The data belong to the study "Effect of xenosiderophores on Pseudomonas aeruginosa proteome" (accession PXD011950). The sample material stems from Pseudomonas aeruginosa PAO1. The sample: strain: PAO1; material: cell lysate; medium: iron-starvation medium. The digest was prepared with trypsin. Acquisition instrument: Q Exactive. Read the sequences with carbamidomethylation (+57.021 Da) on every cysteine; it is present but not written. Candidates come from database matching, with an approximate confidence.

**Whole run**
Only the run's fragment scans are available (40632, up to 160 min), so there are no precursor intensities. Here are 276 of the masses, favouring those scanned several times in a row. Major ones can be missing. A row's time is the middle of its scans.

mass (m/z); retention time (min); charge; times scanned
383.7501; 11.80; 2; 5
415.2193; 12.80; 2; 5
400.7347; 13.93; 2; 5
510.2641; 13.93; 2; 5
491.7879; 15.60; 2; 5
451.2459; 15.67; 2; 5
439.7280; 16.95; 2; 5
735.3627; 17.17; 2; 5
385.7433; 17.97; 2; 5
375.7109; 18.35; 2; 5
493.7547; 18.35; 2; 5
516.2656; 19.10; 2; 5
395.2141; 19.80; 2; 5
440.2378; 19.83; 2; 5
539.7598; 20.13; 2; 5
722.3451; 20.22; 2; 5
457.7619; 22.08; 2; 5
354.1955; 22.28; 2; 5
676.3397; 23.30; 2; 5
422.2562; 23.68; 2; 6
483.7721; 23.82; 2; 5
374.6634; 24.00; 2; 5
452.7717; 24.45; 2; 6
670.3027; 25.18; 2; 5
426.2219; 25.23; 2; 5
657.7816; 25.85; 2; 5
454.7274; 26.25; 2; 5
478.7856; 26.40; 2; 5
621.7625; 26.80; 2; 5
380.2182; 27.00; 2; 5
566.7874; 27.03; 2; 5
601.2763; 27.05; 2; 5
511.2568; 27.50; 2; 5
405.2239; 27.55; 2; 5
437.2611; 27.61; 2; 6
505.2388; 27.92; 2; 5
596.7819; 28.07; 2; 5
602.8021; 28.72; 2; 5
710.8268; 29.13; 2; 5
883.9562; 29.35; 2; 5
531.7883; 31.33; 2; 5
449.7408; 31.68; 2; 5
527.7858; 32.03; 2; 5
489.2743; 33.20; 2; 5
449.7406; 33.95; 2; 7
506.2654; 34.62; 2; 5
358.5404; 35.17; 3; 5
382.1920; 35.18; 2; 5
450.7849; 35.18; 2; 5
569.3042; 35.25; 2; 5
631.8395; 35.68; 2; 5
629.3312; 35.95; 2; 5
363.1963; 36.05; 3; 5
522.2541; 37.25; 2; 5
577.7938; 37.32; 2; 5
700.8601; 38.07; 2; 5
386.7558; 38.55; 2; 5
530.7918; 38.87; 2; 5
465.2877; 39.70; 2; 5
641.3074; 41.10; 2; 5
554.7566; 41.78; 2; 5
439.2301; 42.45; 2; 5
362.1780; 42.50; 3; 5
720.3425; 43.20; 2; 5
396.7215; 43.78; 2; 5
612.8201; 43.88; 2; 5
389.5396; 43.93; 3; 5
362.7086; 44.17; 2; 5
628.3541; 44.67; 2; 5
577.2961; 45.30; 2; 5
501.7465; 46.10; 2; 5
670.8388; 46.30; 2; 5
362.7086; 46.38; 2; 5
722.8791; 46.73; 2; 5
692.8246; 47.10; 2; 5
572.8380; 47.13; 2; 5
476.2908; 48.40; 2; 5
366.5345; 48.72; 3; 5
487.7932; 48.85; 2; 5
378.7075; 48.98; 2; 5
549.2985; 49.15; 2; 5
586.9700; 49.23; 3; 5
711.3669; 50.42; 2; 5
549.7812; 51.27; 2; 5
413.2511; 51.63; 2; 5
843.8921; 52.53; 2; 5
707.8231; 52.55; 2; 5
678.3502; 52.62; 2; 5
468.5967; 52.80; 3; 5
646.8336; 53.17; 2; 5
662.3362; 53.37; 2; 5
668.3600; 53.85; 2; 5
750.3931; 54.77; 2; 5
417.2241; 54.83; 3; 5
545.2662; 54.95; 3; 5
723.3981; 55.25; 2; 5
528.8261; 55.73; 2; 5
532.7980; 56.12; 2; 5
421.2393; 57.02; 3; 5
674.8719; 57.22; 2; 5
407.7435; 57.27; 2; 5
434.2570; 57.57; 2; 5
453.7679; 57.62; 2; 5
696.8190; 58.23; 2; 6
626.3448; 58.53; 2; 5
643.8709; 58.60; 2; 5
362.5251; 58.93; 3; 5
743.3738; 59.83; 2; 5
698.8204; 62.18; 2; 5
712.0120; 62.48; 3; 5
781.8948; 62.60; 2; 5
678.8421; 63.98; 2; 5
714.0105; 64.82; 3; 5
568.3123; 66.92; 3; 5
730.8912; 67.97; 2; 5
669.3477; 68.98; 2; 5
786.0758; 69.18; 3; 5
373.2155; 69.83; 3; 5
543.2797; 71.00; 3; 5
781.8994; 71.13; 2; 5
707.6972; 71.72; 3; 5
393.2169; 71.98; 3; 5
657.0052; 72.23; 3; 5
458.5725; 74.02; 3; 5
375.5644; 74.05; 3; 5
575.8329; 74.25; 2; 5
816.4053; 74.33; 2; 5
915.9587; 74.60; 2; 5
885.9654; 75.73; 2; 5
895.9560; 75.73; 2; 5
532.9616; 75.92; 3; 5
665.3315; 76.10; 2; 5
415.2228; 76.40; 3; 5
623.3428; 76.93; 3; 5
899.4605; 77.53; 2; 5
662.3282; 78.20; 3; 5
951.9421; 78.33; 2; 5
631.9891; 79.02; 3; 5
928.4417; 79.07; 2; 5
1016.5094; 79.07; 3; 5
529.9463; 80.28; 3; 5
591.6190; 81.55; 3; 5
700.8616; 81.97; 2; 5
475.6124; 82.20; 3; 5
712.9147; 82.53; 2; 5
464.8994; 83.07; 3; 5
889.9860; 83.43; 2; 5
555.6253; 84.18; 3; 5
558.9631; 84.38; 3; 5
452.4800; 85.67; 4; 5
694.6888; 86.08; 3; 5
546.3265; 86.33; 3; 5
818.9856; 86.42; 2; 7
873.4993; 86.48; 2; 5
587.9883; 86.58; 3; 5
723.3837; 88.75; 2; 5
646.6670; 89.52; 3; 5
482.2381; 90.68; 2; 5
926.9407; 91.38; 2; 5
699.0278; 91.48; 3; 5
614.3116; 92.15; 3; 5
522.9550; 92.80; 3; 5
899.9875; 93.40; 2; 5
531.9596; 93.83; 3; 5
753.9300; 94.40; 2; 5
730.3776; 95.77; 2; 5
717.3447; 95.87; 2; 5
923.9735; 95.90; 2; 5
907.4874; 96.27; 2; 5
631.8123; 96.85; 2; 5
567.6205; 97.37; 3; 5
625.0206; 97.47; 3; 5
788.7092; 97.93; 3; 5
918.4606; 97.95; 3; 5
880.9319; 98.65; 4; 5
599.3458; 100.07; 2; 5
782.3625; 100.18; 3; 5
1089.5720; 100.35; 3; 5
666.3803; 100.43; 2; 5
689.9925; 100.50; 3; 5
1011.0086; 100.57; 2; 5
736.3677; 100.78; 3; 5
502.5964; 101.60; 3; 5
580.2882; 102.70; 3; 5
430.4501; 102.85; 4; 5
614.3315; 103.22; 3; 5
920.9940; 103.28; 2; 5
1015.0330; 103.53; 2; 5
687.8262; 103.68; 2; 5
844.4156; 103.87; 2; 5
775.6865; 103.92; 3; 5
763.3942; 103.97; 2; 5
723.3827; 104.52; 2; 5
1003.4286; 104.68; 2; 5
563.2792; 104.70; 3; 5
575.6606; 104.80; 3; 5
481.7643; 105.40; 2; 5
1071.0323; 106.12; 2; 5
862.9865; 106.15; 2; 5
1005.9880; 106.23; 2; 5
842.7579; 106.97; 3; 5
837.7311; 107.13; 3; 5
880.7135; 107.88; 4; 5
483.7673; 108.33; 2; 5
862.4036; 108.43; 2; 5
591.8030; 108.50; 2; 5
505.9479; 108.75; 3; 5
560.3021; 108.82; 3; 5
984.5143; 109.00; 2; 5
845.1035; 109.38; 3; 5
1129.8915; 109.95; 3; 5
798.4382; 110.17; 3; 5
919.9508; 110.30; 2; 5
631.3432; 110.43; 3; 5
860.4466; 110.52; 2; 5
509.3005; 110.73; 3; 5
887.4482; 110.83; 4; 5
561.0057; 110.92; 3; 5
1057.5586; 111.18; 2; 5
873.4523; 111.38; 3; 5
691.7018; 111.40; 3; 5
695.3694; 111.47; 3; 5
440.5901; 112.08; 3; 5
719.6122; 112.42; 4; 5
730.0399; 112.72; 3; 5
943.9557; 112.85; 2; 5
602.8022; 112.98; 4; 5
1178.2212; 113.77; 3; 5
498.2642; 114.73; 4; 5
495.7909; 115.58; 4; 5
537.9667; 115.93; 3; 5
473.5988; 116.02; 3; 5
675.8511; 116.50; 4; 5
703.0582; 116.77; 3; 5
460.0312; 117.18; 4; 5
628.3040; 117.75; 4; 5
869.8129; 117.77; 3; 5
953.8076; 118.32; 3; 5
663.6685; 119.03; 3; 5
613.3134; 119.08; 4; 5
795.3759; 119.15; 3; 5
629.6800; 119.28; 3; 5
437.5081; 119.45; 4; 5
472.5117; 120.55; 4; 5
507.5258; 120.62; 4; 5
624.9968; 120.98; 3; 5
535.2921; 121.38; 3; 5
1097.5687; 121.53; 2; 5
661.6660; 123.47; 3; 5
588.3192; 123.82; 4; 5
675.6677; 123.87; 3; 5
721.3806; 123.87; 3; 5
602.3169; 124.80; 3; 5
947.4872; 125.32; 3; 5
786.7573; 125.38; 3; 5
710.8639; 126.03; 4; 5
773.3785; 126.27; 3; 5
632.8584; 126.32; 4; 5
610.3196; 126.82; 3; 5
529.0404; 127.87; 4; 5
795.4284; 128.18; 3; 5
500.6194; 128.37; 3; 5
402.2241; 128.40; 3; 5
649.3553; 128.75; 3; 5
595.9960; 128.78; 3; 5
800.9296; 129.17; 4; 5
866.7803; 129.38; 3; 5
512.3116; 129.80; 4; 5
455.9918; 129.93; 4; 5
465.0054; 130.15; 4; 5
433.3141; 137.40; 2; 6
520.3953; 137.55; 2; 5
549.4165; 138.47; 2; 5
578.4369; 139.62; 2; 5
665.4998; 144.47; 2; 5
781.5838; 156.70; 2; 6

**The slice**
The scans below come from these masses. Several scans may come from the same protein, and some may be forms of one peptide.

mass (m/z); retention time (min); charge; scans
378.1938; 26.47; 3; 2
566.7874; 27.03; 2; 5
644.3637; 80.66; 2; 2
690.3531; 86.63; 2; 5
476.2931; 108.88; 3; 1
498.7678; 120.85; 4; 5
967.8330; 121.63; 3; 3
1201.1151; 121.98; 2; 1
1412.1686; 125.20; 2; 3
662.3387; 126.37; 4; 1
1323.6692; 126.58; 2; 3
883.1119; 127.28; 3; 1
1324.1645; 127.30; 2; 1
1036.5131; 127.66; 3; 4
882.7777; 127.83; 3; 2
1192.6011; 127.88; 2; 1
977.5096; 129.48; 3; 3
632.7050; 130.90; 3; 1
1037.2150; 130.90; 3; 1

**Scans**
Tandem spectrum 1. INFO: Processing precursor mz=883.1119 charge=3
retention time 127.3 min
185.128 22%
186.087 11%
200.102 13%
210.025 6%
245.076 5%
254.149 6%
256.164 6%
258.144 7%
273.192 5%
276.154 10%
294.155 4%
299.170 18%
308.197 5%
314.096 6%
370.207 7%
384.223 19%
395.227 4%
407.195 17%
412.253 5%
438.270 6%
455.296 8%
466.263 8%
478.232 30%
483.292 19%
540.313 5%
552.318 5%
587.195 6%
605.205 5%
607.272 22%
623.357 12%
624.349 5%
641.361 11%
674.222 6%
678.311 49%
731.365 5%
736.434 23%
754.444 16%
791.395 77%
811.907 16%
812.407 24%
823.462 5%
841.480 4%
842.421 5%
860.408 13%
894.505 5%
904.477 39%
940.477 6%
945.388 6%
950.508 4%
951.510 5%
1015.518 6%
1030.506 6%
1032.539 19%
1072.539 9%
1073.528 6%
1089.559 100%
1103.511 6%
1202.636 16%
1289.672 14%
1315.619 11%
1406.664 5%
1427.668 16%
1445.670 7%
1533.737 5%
Explained peaks: b2 at 185.128 | int(AN) at 186.087 | int(AQ) at 200.102 | int(DE) at 245.076 | b3 at 256.164 | y2-H2O at 258.144 | y2 at 276.154 | int(AQV) at 299.170 | b4 at 384.223 | y3 at 407.195 | int(IAQV) at 412.253 | a5 at 455.296 | b5-NH3 at 466.263 | y4 at 478.232 | b5 at 483.292 | b6 at 540.313 | y5 at 607.272 | b7 at 641.361 | y6 at 678.311 | b8-H2O at 736.434 | b8 at 754.444 | y7 at 791.395 | b9-H2O at 823.462 | b9 at 841.480 | b10-H2O at 894.505 | y8 at 904.477 | y9-NH3 at 1015.518 | y9 at 1032.539 | y10-NH3 at 1072.539 | y10 at 1089.559 | y11 at 1202.636 | y12 at 1289.672 | b15-NH3 at 1427.668 | y14 at 1533.737
Proposed peptide: AIAQVGTISANSDESIGQIIAEAMEK isolated at M+1
ID confidence: 90%
Not ruled out: -

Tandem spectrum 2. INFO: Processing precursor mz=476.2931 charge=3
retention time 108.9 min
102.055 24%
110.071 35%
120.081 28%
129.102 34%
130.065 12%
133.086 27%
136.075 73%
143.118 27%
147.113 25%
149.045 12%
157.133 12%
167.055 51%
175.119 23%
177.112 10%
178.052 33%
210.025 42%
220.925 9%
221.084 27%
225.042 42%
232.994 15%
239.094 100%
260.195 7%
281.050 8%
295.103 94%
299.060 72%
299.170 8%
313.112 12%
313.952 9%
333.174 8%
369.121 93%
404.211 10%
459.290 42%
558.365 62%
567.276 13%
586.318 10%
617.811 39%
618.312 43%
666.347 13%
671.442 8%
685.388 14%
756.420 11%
Explained peaks: y1-H2O at 129.102 | a2 at 143.118 | y1 at 147.113 | y2 at 260.195 | y4 at 459.290 | y5 at 558.365 | b6 at 586.318 | y6 at 671.442 | b7 at 685.388 | b8 at 756.420
Proposed peptide: GIDKATVAIVAQLK
ID confidence: 99%
Not ruled out: -

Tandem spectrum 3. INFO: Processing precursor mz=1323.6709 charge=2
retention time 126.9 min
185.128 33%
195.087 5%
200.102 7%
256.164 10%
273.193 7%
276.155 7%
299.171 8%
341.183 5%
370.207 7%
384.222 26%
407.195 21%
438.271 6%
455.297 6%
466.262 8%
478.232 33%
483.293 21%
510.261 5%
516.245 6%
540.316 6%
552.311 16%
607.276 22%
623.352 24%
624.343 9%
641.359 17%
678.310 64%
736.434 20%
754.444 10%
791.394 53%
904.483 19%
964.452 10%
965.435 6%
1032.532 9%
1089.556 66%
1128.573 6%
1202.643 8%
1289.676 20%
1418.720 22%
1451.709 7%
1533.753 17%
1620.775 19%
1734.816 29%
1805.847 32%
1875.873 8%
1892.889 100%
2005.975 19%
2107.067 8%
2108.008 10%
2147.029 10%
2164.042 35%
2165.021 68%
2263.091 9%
Explained peaks: b2 at 185.128 | int(AQ) at 200.102 | b3 at 256.164 | y2 at 276.155 | int(AQV) at 299.171 | b4 at 384.222 | y3 at 407.195 | a5 at 455.297 | b5-NH3 at 466.262 | y4 at 478.232 | b5 at 483.293 | b6 at 540.316 | y5 at 607.276 | b7-H2O at 623.352 | b7 at 641.359 | y6 at 678.310 | b8-H2O at 736.434 | b8 at 754.444 | y7 at 791.394 | y8 at 904.483 | y9 at 1032.532 | y10 at 1089.556 | y11 at 1202.643 | y12 at 1289.676 | y13 at 1418.720 | y14 at 1533.753 | y15 at 1620.775 | y16 at 1734.816 | y17 at 1805.847 | y18-NH3 at 1875.873 | y18 at 1892.889 | y19 at 2005.975 | y21-NH3 at 2147.029 | y21 at 2164.042 | y22 at 2263.091
Proposed peptide: AIAQVGTISANSDESIGQIIAEAMEK
ID confidence: 99%
Not ruled out: -

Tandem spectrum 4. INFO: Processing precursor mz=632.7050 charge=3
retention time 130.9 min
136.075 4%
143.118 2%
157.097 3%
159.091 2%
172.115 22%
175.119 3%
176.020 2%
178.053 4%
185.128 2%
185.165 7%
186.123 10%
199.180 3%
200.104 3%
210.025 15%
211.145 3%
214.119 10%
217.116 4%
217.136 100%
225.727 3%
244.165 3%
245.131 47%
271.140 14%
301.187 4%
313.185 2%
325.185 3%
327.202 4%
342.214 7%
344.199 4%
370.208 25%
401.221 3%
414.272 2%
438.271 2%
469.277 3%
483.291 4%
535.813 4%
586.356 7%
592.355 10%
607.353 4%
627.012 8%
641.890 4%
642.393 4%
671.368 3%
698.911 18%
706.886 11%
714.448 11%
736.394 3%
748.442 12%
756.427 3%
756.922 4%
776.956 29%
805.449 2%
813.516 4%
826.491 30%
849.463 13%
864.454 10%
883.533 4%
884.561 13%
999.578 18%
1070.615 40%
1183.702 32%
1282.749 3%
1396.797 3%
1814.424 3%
Explained peaks: int(VG) at 157.097 | int(LA) at 185.128 | int(VN-CO) at 186.123 | int(VN) at 214.119 | a2 at 217.136 | y2 at 244.165 | b2 at 245.131 | int(GVN) at 271.140 | y3 at 301.187 | int(VNV) at 313.185 | int(NVL) at 327.202 | b3 at 344.199 | int(VGVN) at 370.208 | b4 at 401.221 | y4 at 414.272 | y11++ at 535.813 | y6 at 586.356 | y12++ at 592.355 | y13++ at 641.890 | y13++ isotope at 642.393 | y14++ at 698.911 | y7 at 714.448 | y15++ at 748.442 | y16++ at 776.956 | y8 at 813.516 | b8 at 826.491 | y9 at 884.561 | y10 at 999.578 | y11 at 1070.615 | y12 at 1183.702 | y14 at 1396.797
Proposed peptide: MLVGVNVLADAVKATLGPK
ID confidence: 99%
Not ruled out: -

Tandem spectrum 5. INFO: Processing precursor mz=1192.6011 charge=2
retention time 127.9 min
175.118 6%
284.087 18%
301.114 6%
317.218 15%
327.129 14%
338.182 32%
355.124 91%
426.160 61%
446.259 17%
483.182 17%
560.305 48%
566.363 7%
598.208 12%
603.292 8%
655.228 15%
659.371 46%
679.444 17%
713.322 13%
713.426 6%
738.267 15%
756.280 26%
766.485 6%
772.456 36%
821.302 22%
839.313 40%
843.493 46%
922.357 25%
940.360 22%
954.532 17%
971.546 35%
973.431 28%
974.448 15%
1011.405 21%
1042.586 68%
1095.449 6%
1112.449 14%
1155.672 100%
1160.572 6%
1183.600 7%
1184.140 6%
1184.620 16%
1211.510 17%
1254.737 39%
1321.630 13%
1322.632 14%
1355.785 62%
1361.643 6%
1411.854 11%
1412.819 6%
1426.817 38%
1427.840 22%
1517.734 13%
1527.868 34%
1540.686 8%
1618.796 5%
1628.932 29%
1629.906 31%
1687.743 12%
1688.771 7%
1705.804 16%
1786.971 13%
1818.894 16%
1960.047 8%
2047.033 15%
Explained peaks: b3 at 284.087 | int(NEG) at 301.114 | y3 at 317.218 | a4 at 327.129 | b4 at 355.124 | b5 at 426.160 | y4 at 446.259 | b6 at 483.182 | y5 at 560.305 | b7 at 598.208 | b8 at 655.228 | y6 at 659.371 | b9-H2O at 738.267 | b9 at 756.280 | y7 at 772.456 | b10-H2O at 839.313 | y8 at 843.493 | b11-H2O at 940.360 | y9 at 971.546 | b12-H2O at 1011.405 | y10 at 1042.586 | b13-H2O at 1112.449 | y11 at 1155.672 | precursor-H2O++ at 1183.600 | b14-H2O at 1211.510 | y12 at 1254.737 | y13 at 1355.785 | y14 at 1426.817 | y15 at 1527.868 | y18 at 1786.971
Proposed peptide: AN(-nh3)DAAGDGTTTATVLAQAIVNEGLK
ID confidence: 70%
Not ruled out: -

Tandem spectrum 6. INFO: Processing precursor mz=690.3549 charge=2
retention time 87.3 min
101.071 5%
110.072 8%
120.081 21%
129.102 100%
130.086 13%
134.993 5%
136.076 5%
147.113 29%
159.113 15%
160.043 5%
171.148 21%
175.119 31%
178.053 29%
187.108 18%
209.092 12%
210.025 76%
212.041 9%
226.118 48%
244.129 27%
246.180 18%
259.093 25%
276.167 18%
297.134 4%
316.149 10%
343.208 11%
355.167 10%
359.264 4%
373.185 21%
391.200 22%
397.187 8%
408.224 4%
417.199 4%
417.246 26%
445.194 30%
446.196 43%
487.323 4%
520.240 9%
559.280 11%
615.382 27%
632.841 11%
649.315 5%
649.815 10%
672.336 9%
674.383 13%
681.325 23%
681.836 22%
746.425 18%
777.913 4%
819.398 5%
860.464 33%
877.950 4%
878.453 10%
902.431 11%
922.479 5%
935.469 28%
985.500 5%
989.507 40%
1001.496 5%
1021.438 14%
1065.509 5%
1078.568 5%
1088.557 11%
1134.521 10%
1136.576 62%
Explained peaks: Imm-Q at 101.071 | Imm-F at 120.081 | y1-H2O at 129.102 | y1-NH3 at 130.086 | y1 at 147.113 | b2-H2O at 226.118 | b2 at 244.129 | y2 at 246.180 | y3 at 359.264 | b3-H2O at 373.185 | b3 at 391.200 | y4 at 487.323 | b4 at 520.240 | y6 at 615.382 | y11++ at 632.841 | precursor-NH3++ at 681.836 | y7 at 746.425 | y8 at 860.464 | y9 at 989.507 | b9 at 1021.438 | b10 at 1134.521 | y10 at 1136.576
Proposed peptide: DKFENMGAQLVK
ID confidence: 99%
Not ruled out: -

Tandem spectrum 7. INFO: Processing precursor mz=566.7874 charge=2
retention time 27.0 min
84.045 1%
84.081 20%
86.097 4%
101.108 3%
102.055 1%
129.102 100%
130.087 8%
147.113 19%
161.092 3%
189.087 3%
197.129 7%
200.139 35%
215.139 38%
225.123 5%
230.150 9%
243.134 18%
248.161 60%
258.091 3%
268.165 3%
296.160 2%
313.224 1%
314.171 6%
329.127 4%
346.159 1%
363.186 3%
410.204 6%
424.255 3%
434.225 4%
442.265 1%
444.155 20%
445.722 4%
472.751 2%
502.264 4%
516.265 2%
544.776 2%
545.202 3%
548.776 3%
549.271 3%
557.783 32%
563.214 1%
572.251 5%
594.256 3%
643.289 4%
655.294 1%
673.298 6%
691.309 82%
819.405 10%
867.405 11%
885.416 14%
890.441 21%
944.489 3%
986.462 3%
Explained peaks: Imm-E-H2O at 84.045 | Imm-K-NH3 at 84.081 | Imm-L/I at 86.097 | Imm-K at 101.108 | a1 at 102.055 | y1-H2O at 129.102 | y1-NH3 at 130.087 | y1 at 147.113 | int(AK) at 200.139 | a2 at 215.139 | b2-H2O at 225.123 | y2-H2O at 230.150 | b2 at 243.134 | y2 at 248.161 | int(PC) at 258.091 | b3-H2O at 296.160 | int(LAK) at 313.224 | b3 at 314.171 | int(PCA) at 329.127 | y6++ at 346.159 | y3 at 363.186 | y7++ at 410.204 | b4-H2O at 424.255 | y4 at 434.225 | b4 at 442.265 | int(PCAD) at 444.155 | y8++ at 445.722 | y9++ at 502.264 | int(PCADT) at 545.202 | precursor-H2O++ at 557.783 | y5 at 594.256 | y6-H2O at 673.298 | y6 at 691.309 | y7 at 819.405 | b8-H2O at 867.405 | b8 at 885.416 | y8 at 890.441 | b9 at 986.462
Proposed peptide: ELAKPCADTK
ID confidence: 99%
Not ruled out: -

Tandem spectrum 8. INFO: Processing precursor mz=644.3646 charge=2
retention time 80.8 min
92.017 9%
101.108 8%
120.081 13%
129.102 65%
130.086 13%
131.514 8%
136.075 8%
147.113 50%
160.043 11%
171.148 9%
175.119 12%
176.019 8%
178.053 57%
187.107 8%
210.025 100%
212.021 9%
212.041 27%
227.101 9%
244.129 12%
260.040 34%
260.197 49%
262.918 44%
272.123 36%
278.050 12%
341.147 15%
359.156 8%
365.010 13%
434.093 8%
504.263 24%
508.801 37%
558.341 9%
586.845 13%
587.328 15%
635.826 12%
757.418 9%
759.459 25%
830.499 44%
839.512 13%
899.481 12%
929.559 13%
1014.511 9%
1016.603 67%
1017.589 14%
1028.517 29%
Explained peaks: Imm-K at 101.108 | y1-H2O at 129.102 | y1-NH3 at 130.086 | y1 at 147.113 | int(VS) at 187.107 | a3 at 244.129 | y2 at 260.197 | b3 at 272.123 | b4-H2O at 341.147 | b4 at 359.156 | y9++ at 508.801 | y10++ at 558.341 | y11++ at 586.845 | y6 at 759.459 | y7 at 830.499 | b9 at 899.481 | y8 at 929.559 | y9 at 1016.603 | b10 at 1028.517
Proposed peptide: DGVSVAKEIELK
ID confidence: 99%
Not ruled out: -

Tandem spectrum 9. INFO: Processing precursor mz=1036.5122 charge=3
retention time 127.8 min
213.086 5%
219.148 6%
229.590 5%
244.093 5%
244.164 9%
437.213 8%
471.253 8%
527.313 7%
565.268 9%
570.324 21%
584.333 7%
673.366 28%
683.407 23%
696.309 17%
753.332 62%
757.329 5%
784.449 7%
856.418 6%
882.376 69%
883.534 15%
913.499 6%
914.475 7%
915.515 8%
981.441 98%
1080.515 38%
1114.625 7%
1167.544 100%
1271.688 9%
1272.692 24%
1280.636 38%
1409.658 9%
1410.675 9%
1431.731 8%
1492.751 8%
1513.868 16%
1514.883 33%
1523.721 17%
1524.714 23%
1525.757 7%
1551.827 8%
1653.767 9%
Explained peaks: int(EN) at 244.093 | y3 at 437.213 | b5 at 471.253 | y4 at 565.268 | b6 at 570.324 | b7 at 683.407 | y5 at 696.309 | y6 at 753.332 | b8 at 784.449 | y7 at 882.376 | b9 at 883.534 | y8 at 981.441 | y9 at 1080.515 | y10 at 1167.544 | y11 at 1280.636 | y12 at 1409.658 | y13 at 1523.721 | y13 isotope at 1524.714
Proposed peptide: VGKEGVITVEEGSGLENELSVVEGMQFDR
ID confidence: 99%
Not ruled out: -

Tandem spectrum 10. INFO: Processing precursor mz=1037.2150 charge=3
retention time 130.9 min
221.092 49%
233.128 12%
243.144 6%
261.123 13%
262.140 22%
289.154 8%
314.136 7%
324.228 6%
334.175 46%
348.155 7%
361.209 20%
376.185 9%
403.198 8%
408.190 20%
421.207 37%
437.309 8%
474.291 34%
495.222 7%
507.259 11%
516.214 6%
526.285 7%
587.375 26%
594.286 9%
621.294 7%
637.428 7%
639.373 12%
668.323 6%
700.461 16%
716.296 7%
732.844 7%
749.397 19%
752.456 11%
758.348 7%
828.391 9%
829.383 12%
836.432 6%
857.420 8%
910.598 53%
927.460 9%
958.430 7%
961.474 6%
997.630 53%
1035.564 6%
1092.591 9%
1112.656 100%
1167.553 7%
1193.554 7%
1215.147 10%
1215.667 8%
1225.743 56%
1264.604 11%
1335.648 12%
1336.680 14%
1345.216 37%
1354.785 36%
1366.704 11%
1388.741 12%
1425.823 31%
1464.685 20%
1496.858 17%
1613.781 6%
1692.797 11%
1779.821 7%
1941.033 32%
Explained peaks: b2 at 221.092 | int(PY-CO) at 233.128 | int(NK) at 243.144 | int(PY) at 261.123 | y2 at 262.140 | int(PDT) at 314.136 | int(PLL) at 324.228 | b3 at 334.175 | int(SPY) at 348.155 | y3 at 361.209 | b4-H2O at 403.198 | int(PYF) at 408.190 | b4 at 421.207 | int(PLLL) at 437.309 | y4 at 474.291 | int(SPYF) at 495.222 | int(PYFV) at 507.259 | int(PDTMA) at 516.214 | y5 at 587.375 | y6 at 700.461 | int(PYFVNK) at 749.397 | b7 at 828.391 | y8 at 910.598 | b8 at 927.460 | y9 at 997.630 | y10 at 1112.656 | y22++ at 1215.147 | y11 at 1225.743 | y24++ at 1345.216 | y12 at 1354.785 | b25-NH3++ at 1366.704 | y25++ at 1388.741 | y13 at 1425.823 | y14 at 1496.858 | b14 at 1613.781 | y18 at 1941.033
Proposed peptide: GYLSPYFVNKPDTMAAELDSPLLLLVDK
ID confidence: 99%
Not ruled out: -

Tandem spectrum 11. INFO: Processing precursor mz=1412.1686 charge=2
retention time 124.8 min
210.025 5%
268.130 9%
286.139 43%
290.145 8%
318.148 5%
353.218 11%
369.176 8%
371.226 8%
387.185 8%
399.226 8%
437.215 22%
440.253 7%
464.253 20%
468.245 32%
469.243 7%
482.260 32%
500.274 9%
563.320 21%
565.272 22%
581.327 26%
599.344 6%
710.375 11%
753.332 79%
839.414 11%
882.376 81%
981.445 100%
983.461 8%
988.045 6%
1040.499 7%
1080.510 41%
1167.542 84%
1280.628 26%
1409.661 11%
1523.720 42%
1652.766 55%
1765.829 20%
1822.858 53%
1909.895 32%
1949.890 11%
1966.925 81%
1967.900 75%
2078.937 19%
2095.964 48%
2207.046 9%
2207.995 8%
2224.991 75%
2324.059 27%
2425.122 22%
Compared with scan 9, this peptide measures about 284.19 Da lighter. Recurring here: that scan's y6, y7, y8, y9, y10, y11, y12 and y13. Moved by the same mass: that scan's b6 to 286.139 (b3 here), b7 to 399.226 (b4 here), b9 to 599.344 (b6 here).
Explained peaks: b3-H2O at 268.130 | b3 at 286.139 | y2 at 290.145 | a4 at 371.226 | int(SGLE) at 387.185 | b4 at 399.226 | y3 at 437.215 | b5-H2O at 482.260 | b5 at 500.274 | y4 at 565.272 | b6-H2O at 581.327 | b6 at 599.344 | b7-H2O at 710.375 | y6 at 753.332 | b8-H2O at 839.414 | y7 at 882.376 | y8 at 981.445 | b10-H2O at 983.461 | b11-H2O at 1040.499 | y9 at 1080.510 | y10 at 1167.542 | y11 at 1280.628 | y12 at 1409.661 | y13 at 1523.720 | y14 at 1652.766 | y15 at 1765.829 | y16 at 1822.858 | y17 at 1909.895 | y18-NH3 at 1949.890 | y18 at 1966.925 | y19-NH3 at 2078.937 | y19 at 2095.964 | y20-NH3 at 2207.995 | y20 at 2224.991 | y21 at 2324.059 | y22 at 2425.122
Proposed peptide: EGVITVEEGSGLENELSVVEGMQFDR
ID confidence: 99%
Not ruled out: -

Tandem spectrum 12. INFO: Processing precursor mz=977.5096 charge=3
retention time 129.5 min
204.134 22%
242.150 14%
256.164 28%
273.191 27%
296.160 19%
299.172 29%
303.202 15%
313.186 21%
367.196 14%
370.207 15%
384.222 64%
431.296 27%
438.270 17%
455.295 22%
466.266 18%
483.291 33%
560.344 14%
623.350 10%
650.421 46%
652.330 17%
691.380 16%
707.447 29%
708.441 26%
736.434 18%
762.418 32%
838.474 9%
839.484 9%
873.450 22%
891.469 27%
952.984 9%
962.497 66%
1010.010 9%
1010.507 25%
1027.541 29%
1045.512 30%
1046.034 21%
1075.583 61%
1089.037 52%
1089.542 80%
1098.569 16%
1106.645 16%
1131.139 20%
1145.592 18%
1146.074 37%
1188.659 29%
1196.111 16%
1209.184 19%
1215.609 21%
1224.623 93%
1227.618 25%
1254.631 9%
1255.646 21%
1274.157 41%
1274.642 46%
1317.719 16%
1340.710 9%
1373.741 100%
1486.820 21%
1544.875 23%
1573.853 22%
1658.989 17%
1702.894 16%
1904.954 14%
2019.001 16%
Compared with scan 3, this peptide measures about 284.18 Da heavier. Recurring here: that scan's b3, b4 and b5. Shifted by that mass: scan 3's y2 to 560.344 (y5 here), y3 to 691.380 (y6 here), y4 to 762.418 (y7 here), y5 to 891.469 (y8 here), y6 to 962.497 (y9 here).
Explained peaks: y2 at 204.134 | int(QI) at 242.150 | b3 at 256.164 | int(AQV) at 299.172 | y3 at 303.202 | int(IAQ) at 313.186 | b4-NH3 at 367.196 | b4 at 384.222 | y4 at 431.296 | a5 at 455.295 | b5-NH3 at 466.266 | b5 at 483.291 | y5 at 560.344 | b7-H2O at 623.350 | y6 at 691.380 | b8-H2O at 736.434 | y7 at 762.418 | y8-H2O at 873.450 | y8 at 891.469 | y18++ at 952.984 | y9 at 962.497 | y19++ at 1010.010 | y20++ at 1045.512 | y10 at 1075.583 | y21++ at 1089.037 | y21++ isotope at 1089.542 | y22++ at 1145.592 | y11 at 1188.659 | y23++ at 1196.111 | y24-H2O++ at 1215.609 | y24++ at 1224.623 | y25++ at 1274.157 | y13 at 1373.741 | y14 at 1486.820 | y15 at 1573.853 | y16 at 1702.894 | y18 at 1904.954 | y19 at 2019.001
Proposed peptide: AIAQVGTISANSDESIGQIIAEAMEKVGK
ID confidence: 99%
Not ruled out: -

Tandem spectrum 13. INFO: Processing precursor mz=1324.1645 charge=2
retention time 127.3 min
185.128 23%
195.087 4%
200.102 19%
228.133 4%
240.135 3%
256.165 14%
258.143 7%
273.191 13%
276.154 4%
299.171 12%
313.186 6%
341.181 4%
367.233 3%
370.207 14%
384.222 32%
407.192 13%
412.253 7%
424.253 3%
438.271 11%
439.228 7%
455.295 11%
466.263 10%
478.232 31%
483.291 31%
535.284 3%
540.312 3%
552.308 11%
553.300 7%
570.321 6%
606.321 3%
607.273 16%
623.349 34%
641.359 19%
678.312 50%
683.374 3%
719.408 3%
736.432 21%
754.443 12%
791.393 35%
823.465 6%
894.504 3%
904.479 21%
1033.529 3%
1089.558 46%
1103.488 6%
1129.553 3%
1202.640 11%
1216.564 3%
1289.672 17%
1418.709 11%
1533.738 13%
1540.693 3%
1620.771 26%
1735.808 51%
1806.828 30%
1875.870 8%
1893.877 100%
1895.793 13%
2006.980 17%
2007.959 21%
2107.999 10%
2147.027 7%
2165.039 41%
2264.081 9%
Explained peaks: b2 at 185.128 | int(AQ) at 200.102 | int(QV) at 228.133 | b3 at 256.165 | y2-H2O at 258.143 | y2 at 276.154 | int(AQV) at 299.171 | int(IAQ) at 313.186 | b4 at 384.222 | y3 at 407.192 | int(IAQV) at 412.253 | a5 at 455.295 | b5-NH3 at 466.263 | y4 at 478.232 | b5 at 483.291 | b6 at 540.312 | y5 at 607.273 | b7-H2O at 623.349 | b7 at 641.359 | y6 at 678.312 | b8-H2O at 736.432 | b8 at 754.443 | y7 at 791.393 | b9-H2O at 823.465 | b10-H2O at 894.504 | y8 at 904.479 | y10 at 1089.558 | y11 at 1202.640 | y12 at 1289.672 | y13 at 1418.709 | y14 at 1533.738 | y15 at 1620.771 | y18-NH3 at 1875.870 | y21-NH3 at 2147.027
Proposed peptide: AIAQVGTISANSDESIGQIIAEAMEK isolated at M+1
ID confidence: 90%
Not ruled out: -

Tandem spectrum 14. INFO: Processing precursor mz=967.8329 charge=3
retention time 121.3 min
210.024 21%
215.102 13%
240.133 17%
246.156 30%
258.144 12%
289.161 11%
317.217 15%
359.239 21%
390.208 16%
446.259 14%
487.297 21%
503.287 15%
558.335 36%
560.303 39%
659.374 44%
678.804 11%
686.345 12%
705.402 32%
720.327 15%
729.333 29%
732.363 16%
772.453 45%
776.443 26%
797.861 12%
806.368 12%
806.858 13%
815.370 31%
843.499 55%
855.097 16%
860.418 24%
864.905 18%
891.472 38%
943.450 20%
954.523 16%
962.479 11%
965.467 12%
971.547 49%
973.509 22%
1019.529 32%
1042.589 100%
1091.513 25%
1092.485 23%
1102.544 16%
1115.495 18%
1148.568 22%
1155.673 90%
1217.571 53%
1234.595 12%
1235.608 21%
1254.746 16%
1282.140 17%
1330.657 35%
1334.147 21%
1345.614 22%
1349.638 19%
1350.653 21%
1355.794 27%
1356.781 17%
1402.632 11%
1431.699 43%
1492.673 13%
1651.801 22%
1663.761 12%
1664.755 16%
Explained peaks: b2 at 215.102 | a3 at 258.144 | y3 at 317.217 | y4 at 446.259 | y5 at 560.303 | y6 at 659.374 | b15-H2O++ at 678.804 | b7 at 686.345 | y14-NH3++ at 705.402 | b16-H2O++ at 729.333 | y7 at 772.453 | b18-H2O++ at 815.370 | y8 at 843.499 | b19-H2O++ at 864.905 | b10 at 943.450 | y9-NH3 at 954.523 | y9 at 971.547 | y10 at 1042.589 | b12 at 1115.495 | y11 at 1155.673 | y12 at 1254.746 | y13 at 1355.794
Proposed peptide: DVASKANDAAGDGTTTATVLAQAIVNEGLK
ID confidence: 99%
Not ruled out: -

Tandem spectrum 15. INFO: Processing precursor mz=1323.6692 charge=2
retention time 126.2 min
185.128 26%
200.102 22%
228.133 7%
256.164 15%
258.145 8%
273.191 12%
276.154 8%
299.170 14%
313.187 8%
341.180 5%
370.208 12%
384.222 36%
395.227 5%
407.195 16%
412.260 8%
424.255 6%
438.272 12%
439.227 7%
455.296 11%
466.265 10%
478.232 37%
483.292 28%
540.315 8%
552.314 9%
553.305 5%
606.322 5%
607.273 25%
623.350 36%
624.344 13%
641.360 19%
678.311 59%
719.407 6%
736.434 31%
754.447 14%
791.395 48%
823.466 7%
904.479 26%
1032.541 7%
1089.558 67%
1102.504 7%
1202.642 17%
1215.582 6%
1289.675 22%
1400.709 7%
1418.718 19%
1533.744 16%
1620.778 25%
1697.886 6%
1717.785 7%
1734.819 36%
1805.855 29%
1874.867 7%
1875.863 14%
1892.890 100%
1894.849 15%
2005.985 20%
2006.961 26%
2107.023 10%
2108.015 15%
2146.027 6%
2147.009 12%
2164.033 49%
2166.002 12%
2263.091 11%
The same precursor as scan 3. The peaks in common include scan 3's y14, y15, y16, y17, y18, y19, y21 and y22.
Explained peaks: b2 at 185.128 | int(AQ) at 200.102 | int(QV) at 228.133 | b3 at 256.164 | y2-H2O at 258.145 | y2 at 276.154 | int(AQV) at 299.170 | int(IAQ) at 313.187 | b4 at 384.222 | y3 at 407.195 | a5 at 455.296 | b5-NH3 at 466.265 | y4 at 478.232 | b5 at 483.292 | b6 at 540.315 | y5 at 607.273 | b7-H2O at 623.350 | b7 at 641.360 | y6 at 678.311 | b8-H2O at 736.434 | b8 at 754.447 | y7 at 791.395 | b9-H2O at 823.466 | y8 at 904.479 | y9 at 1032.541 | y10 at 1089.558 | y11 at 1202.642 | y12 at 1289.675 | y13-H2O at 1400.709 | y13 at 1418.718 | y14 at 1533.744 | y15 at 1620.778 | y16-NH3 at 1717.785 | y16 at 1734.819 | y17 at 1805.855 | y18-H2O at 1874.867 | y18-NH3 at 1875.863 | y18 at 1892.890 | y19 at 2005.985 | y20 at 2107.023 | y20 isotope at 2108.015 | y21-H2O at 2146.027 | y21-NH3 at 2147.009 | y21 at 2164.033 | y22 at 2263.091
Proposed peptide: AIAQVGTISANSDESIGQIIAEAMEK
ID confidence: 99%
Not ruled out: -

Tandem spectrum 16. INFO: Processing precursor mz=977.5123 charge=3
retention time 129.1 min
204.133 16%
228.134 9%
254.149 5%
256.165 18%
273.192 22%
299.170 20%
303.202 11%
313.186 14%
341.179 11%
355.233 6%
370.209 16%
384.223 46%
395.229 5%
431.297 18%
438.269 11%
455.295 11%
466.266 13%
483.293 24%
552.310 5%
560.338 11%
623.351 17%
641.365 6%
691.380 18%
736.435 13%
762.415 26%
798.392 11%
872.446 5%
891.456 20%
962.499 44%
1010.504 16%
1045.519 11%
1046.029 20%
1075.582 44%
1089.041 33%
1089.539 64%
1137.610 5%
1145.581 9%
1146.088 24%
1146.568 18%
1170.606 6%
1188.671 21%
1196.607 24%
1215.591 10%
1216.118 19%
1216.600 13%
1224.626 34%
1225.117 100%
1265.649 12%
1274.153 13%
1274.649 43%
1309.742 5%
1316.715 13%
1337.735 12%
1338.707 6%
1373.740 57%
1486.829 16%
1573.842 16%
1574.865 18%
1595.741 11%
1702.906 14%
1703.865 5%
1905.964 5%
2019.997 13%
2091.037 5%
The same precursor as scan 12 and at about the same time. The peaks in common include scan 12's y14, y15, y16, y20++, y21++, y22++, y24++ and y25++.
Explained peaks: y2 at 204.133 | int(QV) at 228.134 | b3 at 256.165 | int(AQV) at 299.170 | y3 at 303.202 | int(IAQ) at 313.186 | int(QII) at 355.233 | b4 at 384.223 | y4 at 431.297 | a5 at 455.295 | b5-NH3 at 466.266 | b5 at 483.293 | y5 at 560.338 | b7-H2O at 623.351 | b7 at 641.365 | y6 at 691.380 | b8-H2O at 736.435 | y7 at 762.415 | y8 at 891.456 | y9 at 962.499 | y20++ at 1045.519 | y20++ isotope at 1046.029 | y10 at 1075.582 | y21++ at 1089.041 | y21++ isotope at 1089.539 | y22++ at 1145.581 | y22++ isotope at 1146.088 | y11 at 1188.671 | y24-NH3++ at 1216.118 | y24++ at 1224.626 | y25-NH3++ at 1265.649 | y25++ at 1274.153 | y12 at 1316.715 | y13 at 1373.740 | y14 at 1486.829 | y15 at 1573.842 | y16 at 1702.906
Proposed peptide: AIAQVGTISANSDESIGQIIAEAMEKVGK
ID confidence: 99%
Not ruled out: -

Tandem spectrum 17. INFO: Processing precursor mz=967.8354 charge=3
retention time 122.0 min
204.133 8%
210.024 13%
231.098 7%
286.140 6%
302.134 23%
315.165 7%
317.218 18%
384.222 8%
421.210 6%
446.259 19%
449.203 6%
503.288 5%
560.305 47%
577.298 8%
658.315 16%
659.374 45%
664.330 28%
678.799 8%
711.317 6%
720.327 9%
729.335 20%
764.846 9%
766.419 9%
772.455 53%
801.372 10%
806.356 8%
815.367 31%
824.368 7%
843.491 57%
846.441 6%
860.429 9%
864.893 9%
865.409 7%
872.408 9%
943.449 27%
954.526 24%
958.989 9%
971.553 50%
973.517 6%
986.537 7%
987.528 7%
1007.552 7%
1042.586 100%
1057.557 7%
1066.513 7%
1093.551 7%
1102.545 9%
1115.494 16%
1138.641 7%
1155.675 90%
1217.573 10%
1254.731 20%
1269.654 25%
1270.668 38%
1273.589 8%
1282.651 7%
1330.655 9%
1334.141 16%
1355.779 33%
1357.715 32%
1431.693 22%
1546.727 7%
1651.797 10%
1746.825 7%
The same precursor as scan 14. Shared peaks include scan 14's y6, y7, y8, y9, y10, y11, y12 and y13.
Explained peaks: b3 at 286.140 | y3 at 317.218 | int(LAQA) at 384.222 | y4 at 446.259 | y5 at 560.305 | y6 at 659.374 | b15-H2O++ at 678.799 | b16-H2O++ at 729.335 | b17-H2O++ at 764.846 | y7 at 772.455 | b8 at 801.372 | b18-H2O++ at 815.367 | b18++ at 824.368 | y8 at 843.491 | b19-H2O++ at 864.893 | b19-NH3++ at 865.409 | b9 at 872.408 | b10 at 943.449 | y9-NH3 at 954.526 | y9 at 971.553 | y10 at 1042.586 | b12 at 1115.494 | y11-NH3 at 1138.641 | y11 at 1155.675 | y12 at 1254.731 | y13 at 1355.779 | b19 at 1746.825
Proposed peptide: DVASKANDAAGDGTTTATVLAQAIVNEGLK
ID confidence: 99%
Not ruled out: -

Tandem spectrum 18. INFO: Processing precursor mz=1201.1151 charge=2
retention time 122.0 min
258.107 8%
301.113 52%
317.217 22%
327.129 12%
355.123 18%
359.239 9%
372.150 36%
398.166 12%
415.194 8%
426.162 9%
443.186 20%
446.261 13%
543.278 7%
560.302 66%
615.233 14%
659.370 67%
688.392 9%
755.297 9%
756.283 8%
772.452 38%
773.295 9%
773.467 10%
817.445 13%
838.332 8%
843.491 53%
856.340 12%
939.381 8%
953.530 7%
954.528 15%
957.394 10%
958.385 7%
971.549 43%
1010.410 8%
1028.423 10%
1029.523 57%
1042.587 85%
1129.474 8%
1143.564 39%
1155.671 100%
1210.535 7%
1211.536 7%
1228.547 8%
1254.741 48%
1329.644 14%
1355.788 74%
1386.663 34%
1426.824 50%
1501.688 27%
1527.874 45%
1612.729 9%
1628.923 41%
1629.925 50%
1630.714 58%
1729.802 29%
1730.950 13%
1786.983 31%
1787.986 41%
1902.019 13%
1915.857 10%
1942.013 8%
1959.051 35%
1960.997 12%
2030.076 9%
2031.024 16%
Against scan 14, the neutral mass is about 500.26 Da lighter. Recurring here: scan 14's y6, y7, y8, y9, y10, y11, y12 and y13. Moved by the same mass: that scan's b10 to 443.186 (b5 here), b12 to 615.233 (b7 here).
Explained peaks: int(DAA) at 258.107 | b3 at 301.113 | y3 at 317.217 | b4-NH3 at 355.123 | b4 at 372.150 | a5 at 415.194 | b5-NH3 at 426.162 | b5 at 443.186 | y4 at 446.261 | y5-NH3 at 543.278 | y5 at 560.302 | b7 at 615.233 | y6 at 659.370 | b9-H2O at 755.297 | b9-NH3 at 756.283 | y7 at 772.452 | b9 at 773.295 | y8 at 843.491 | b10-H2O at 856.340 | y9-H2O at 953.530 | y9-NH3 at 954.528 | b11-H2O at 957.394 | y9 at 971.549 | b12-H2O at 1028.423 | y10 at 1042.587 | b13-H2O at 1129.474 | y11 at 1155.671 | b14-H2O at 1228.547 | y12 at 1254.741 | y13 at 1355.788 | y14 at 1426.824 | y15 at 1527.874 | b18-NH3 at 1612.729 | y16 at 1628.923 | y16 isotope at 1629.925 | y18 at 1786.983 | y18 isotope at 1787.986 | y19 at 1902.019 | y20-NH3 at 1942.013 | y20 at 1959.051 | y21 at 2030.076
Proposed peptide: ANDAAGDGTTTATVLAQAIVNEGLK
ID confidence: 99%
Not ruled out: -

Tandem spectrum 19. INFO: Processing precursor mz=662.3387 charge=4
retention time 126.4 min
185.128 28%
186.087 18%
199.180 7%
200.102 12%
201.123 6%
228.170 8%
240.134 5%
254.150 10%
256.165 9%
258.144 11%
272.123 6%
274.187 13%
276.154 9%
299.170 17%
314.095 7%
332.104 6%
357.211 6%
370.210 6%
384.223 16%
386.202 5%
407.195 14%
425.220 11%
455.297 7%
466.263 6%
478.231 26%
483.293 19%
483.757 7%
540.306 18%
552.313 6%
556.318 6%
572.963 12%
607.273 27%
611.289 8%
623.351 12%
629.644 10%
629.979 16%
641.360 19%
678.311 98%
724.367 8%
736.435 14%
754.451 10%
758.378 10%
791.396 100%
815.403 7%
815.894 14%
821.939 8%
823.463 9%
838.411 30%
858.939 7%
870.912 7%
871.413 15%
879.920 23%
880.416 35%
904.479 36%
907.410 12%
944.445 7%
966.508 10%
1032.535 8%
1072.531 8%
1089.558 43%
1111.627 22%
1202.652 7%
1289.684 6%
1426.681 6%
Same neutral mass as scan 3, at another charge. Shared peaks include scan 3's y5, y6, y7, y8, y9, y10, y11 and y12.
Explained peaks: b2 at 185.128 | int(AN) at 186.087 | int(AQ) at 200.102 | int(IS) at 201.123 | a3 at 228.170 | b3 at 256.165 | y2-H2O at 258.144 | int(AEA) at 272.123 | y2 at 276.154 | int(AQV) at 299.170 | b4 at 384.223 | int(QVGT) at 386.202 | y3 at 407.195 | a5 at 455.297 | b5-NH3 at 466.263 | y4 at 478.231 | b5 at 483.293 | y5 at 607.273 | b7-H2O at 623.351 | b7 at 641.360 | y6 at 678.311 | b8-H2O at 736.435 | y7 at 791.396 | b9-H2O at 823.463 | y8 at 904.479 | y9 at 1032.535 | y10-NH3 at 1072.531 | y10 at 1089.558 | y11 at 1202.652 | y12 at 1289.684 | b15-H2O at 1426.681
Proposed peptide: AIAQVGTISANSDESIGQIIAEAMEK
ID confidence: 99%
Not ruled out: -

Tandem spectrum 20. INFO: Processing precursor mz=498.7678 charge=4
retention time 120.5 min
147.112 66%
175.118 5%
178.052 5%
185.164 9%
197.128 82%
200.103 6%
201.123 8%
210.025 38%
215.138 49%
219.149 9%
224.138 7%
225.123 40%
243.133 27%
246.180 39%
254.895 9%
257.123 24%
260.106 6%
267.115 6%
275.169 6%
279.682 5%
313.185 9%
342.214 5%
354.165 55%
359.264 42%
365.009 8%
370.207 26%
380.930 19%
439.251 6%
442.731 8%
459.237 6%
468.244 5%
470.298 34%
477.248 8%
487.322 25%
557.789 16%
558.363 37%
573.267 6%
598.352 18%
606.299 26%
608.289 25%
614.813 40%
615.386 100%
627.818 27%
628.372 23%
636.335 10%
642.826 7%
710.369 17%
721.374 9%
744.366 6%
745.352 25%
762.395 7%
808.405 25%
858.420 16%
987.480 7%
Relative to scan 6, the neutral mass is about 612.35 Da heavier. Shared peaks include scan 6's y1, y2, y3, y4 and y6.
Explained peaks: y1 at 147.112 | int(AQ) at 200.103 | a2 at 215.138 | b2-H2O at 225.123 | b2 at 243.133 | y2 at 246.180 | int(GAQ) at 257.123 | int(MGA) at 260.106 | y5++ at 279.682 | int(AQL) at 313.185 | b3-H2O at 354.165 | y3 at 359.264 | int(GAQL) at 370.207 | y4-NH3 at 470.298 | y4 at 487.322 | b9-H2O++ at 557.789 | y5 at 558.363 | y6-NH3 at 598.352 | b10-H2O++ at 614.813 | y6 at 615.386 | b6-H2O at 710.369 | b13-H2O++ at 744.366
Proposed peptide: EIELKDKFENMGAQLVK
ID confidence: 90%
Not ruled out: -

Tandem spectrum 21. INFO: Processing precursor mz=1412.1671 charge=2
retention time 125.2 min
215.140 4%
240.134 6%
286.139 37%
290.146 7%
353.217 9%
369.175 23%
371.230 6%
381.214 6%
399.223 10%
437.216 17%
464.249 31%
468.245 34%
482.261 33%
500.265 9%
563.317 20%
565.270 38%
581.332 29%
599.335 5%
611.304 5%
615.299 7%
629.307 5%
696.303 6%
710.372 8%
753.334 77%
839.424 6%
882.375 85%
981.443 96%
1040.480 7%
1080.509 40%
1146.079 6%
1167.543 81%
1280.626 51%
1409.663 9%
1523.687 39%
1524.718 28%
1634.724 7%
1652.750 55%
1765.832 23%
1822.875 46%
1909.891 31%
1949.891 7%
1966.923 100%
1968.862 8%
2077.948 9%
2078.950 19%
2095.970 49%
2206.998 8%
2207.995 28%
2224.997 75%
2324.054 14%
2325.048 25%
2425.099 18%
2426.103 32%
The same precursor as scan 11 and at about the same time. The peaks in common include that scan's y15, y16, y17, y18, y19, y20, y21 and y22.
Explained peaks: int(IT) at 215.140 | b3 at 286.139 | y2 at 290.146 | a4 at 371.230 | b4-H2O at 381.214 | b4 at 399.223 | y3 at 437.216 | b5-H2O at 482.261 | b5 at 500.265 | y4 at 565.270 | b6-H2O at 581.332 | b6 at 599.335 | y5 at 696.303 | b7-H2O at 710.372 | y6 at 753.334 | b8-H2O at 839.424 | y7 at 882.375 | y8 at 981.443 | b11-H2O at 1040.480 | y9 at 1080.509 | y10 at 1167.543 | y11 at 1280.626 | y12 at 1409.663 | y13 at 1523.687 | y14-H2O at 1634.724 | y14 at 1652.750 | y15 at 1765.832 | y16 at 1822.875 | y17 at 1909.891 | y18-NH3 at 1949.891 | y18 at 1966.923 | y19-H2O at 2077.948 | y19-NH3 at 2078.950 | y19 at 2095.970 | y20-H2O at 2206.998 | y20-NH3 at 2207.995 | y20 at 2224.997 | y21 at 2324.054 | y21 isotope at 2325.048 | y22 at 2425.099 | y22 isotope at 2426.103
Proposed peptide: EGVITVEEGSGLENELSVVEGMQFDR
ID confidence: 99%
Not ruled out: -

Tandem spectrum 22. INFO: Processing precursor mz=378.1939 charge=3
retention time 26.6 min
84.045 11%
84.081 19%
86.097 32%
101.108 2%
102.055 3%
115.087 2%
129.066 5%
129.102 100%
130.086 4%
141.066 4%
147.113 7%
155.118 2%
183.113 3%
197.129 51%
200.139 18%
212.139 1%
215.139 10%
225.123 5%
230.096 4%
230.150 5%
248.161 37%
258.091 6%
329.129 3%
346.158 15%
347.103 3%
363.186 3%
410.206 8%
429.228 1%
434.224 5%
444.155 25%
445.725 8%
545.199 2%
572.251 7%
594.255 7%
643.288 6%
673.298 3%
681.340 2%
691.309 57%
Same neutral mass as scan 7, in a different charge state and at about the same time. Shared peaks include scan 7's y2, y3, y4, y5, y6, y6++, y7++ and y8++.
Explained peaks: Imm-E-H2O at 84.045 | Imm-K-NH3 at 84.081 | Imm-L/I at 86.097 | Imm-K at 101.108 | a1 at 102.055 | y1-H2O at 129.102 | y1-NH3 at 130.086 | y1 at 147.113 | int(AK) at 200.139 | a2 at 215.139 | b2-H2O at 225.123 | int(PC-CO) at 230.096 | y2-H2O at 230.150 | y2 at 248.161 | int(PC) at 258.091 | int(PCA) at 329.129 | y6++ at 346.158 | int(CAD) at 347.103 | y3 at 363.186 | y7++ at 410.206 | y4 at 434.224 | int(PCAD) at 444.155 | y8++ at 445.725 | y5 at 594.255 | y6-H2O at 673.298 | b6-H2O at 681.340 | y6 at 691.309
Proposed peptide: ELAKPCADTK
ID confidence: 99%
Not ruled out: -

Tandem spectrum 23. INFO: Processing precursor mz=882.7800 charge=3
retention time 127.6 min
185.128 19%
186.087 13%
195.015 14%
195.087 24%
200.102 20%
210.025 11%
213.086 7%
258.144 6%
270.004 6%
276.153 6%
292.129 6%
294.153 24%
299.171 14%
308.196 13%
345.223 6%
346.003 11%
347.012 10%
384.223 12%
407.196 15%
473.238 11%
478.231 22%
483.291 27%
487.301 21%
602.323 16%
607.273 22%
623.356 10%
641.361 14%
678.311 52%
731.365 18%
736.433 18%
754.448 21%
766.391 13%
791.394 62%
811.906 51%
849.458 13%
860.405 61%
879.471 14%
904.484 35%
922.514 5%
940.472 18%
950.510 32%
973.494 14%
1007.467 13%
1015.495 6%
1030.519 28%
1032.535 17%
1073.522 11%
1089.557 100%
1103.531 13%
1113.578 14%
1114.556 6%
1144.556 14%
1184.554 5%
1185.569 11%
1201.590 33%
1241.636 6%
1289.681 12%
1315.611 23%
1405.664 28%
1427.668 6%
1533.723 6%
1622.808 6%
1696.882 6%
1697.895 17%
The same neutral mass as scan 15, in a different charge state. Shared peaks include that scan's y4, y5, y6, y7, y8, y9, y10 and y12.
Explained peaks: b2 at 185.128 | int(AN) at 186.087 | int(AQ) at 200.102 | y2-H2O at 258.144 | y2 at 276.153 | int(AQV) at 299.171 | b4 at 384.223 | y3 at 407.196 | y4 at 478.231 | b5 at 483.291 | y5 at 607.273 | b7 at 641.361 | y6 at 678.311 | b8-H2O at 736.433 | b8 at 754.448 | y7 at 791.394 | y8 at 904.484 | y9 at 1032.535 | y21-H2O++ at 1073.522 | y10 at 1089.557 | b12 at 1113.578 | y12 at 1289.681 | b15-NH3 at 1427.668
Proposed peptide: AIAQVGTISANSDESIGQIIAEAMEK
ID confidence: 99%
Not ruled out: -
Likely also present: GHVPFLDIAYQGFGNGIEEDAAAVR/3 at m/z 882.78, with b2 at 195.087 | b3 at 294.153 | y3 at 345.223 | y5 at 487.301 | y6 at 602.323 | y7 at 731.365 | b7 at 766.391 | y8 at 860.405 | b8 at 879.471 | b9 at 950.510 | y9 at 973.494 | y10 at 1030.519 | y11 at 1144.556 | b11 at 1241.636 | y14 at 1405.664 | y15 at 1533.723

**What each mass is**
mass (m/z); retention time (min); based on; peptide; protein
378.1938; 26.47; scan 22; ELAKPCADTK; groEL
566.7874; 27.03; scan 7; ELAKPCADTK; groEL
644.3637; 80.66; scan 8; DGVSVAKEIELK; groEL
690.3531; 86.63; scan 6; DKFENMGAQLVK; groEL
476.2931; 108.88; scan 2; GIDKATVAIVAQLK; groEL
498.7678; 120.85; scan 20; EIELKDKFENMGAQLVK; groEL
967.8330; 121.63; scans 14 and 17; DVASKANDAAGDGTTTATVLAQAIVNEGLK; groEL
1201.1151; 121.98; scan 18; ANDAAGDGTTTATVLAQAIVNEGLK; groEL
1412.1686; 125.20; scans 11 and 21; EGVITVEEGSGLENELSVVEGMQFDR; groEL
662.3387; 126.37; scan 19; AIAQVGTISANSDESIGQIIAEAMEK; groEL
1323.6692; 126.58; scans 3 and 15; AIAQVGTISANSDESIGQIIAEAMEK; groEL
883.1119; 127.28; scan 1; AIAQVGTISANSDESIGQIIAEAMEK isolated at M+1; groEL
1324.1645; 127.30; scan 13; AIAQVGTISANSDESIGQIIAEAMEK isolated at M+1; groEL
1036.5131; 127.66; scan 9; VGKEGVITVEEGSGLENELSVVEGMQFDR; groEL
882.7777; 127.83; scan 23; AIAQVGTISANSDESIGQIIAEAMEK; groEL
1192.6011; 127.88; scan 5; AN(-nh3)DAAGDGTTTATVLAQAIVNEGLK (uncertain); groEL, if the peptide is right
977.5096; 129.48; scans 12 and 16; AIAQVGTISANSDESIGQIIAEAMEKVGK; groEL
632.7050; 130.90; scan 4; MLVGVNVLADAVKATLGPK; groEL
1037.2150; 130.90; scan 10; GYLSPYFVNKPDTMAAELDSPLLLLVDK; groEL

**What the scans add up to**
- Scans 1, 2, 3, 4, 6, 7, 8, 9, 10, 11, 12, 13, 14, 15, 16, 17, 18, 19, 20, 21, 22 and 23: 13 peptides of Chaperonin GroEL (groEL, P30718). These scans cover residues 16-34, 52-105 and 119-225 of its 547 residues. Scan 5 may belong here too.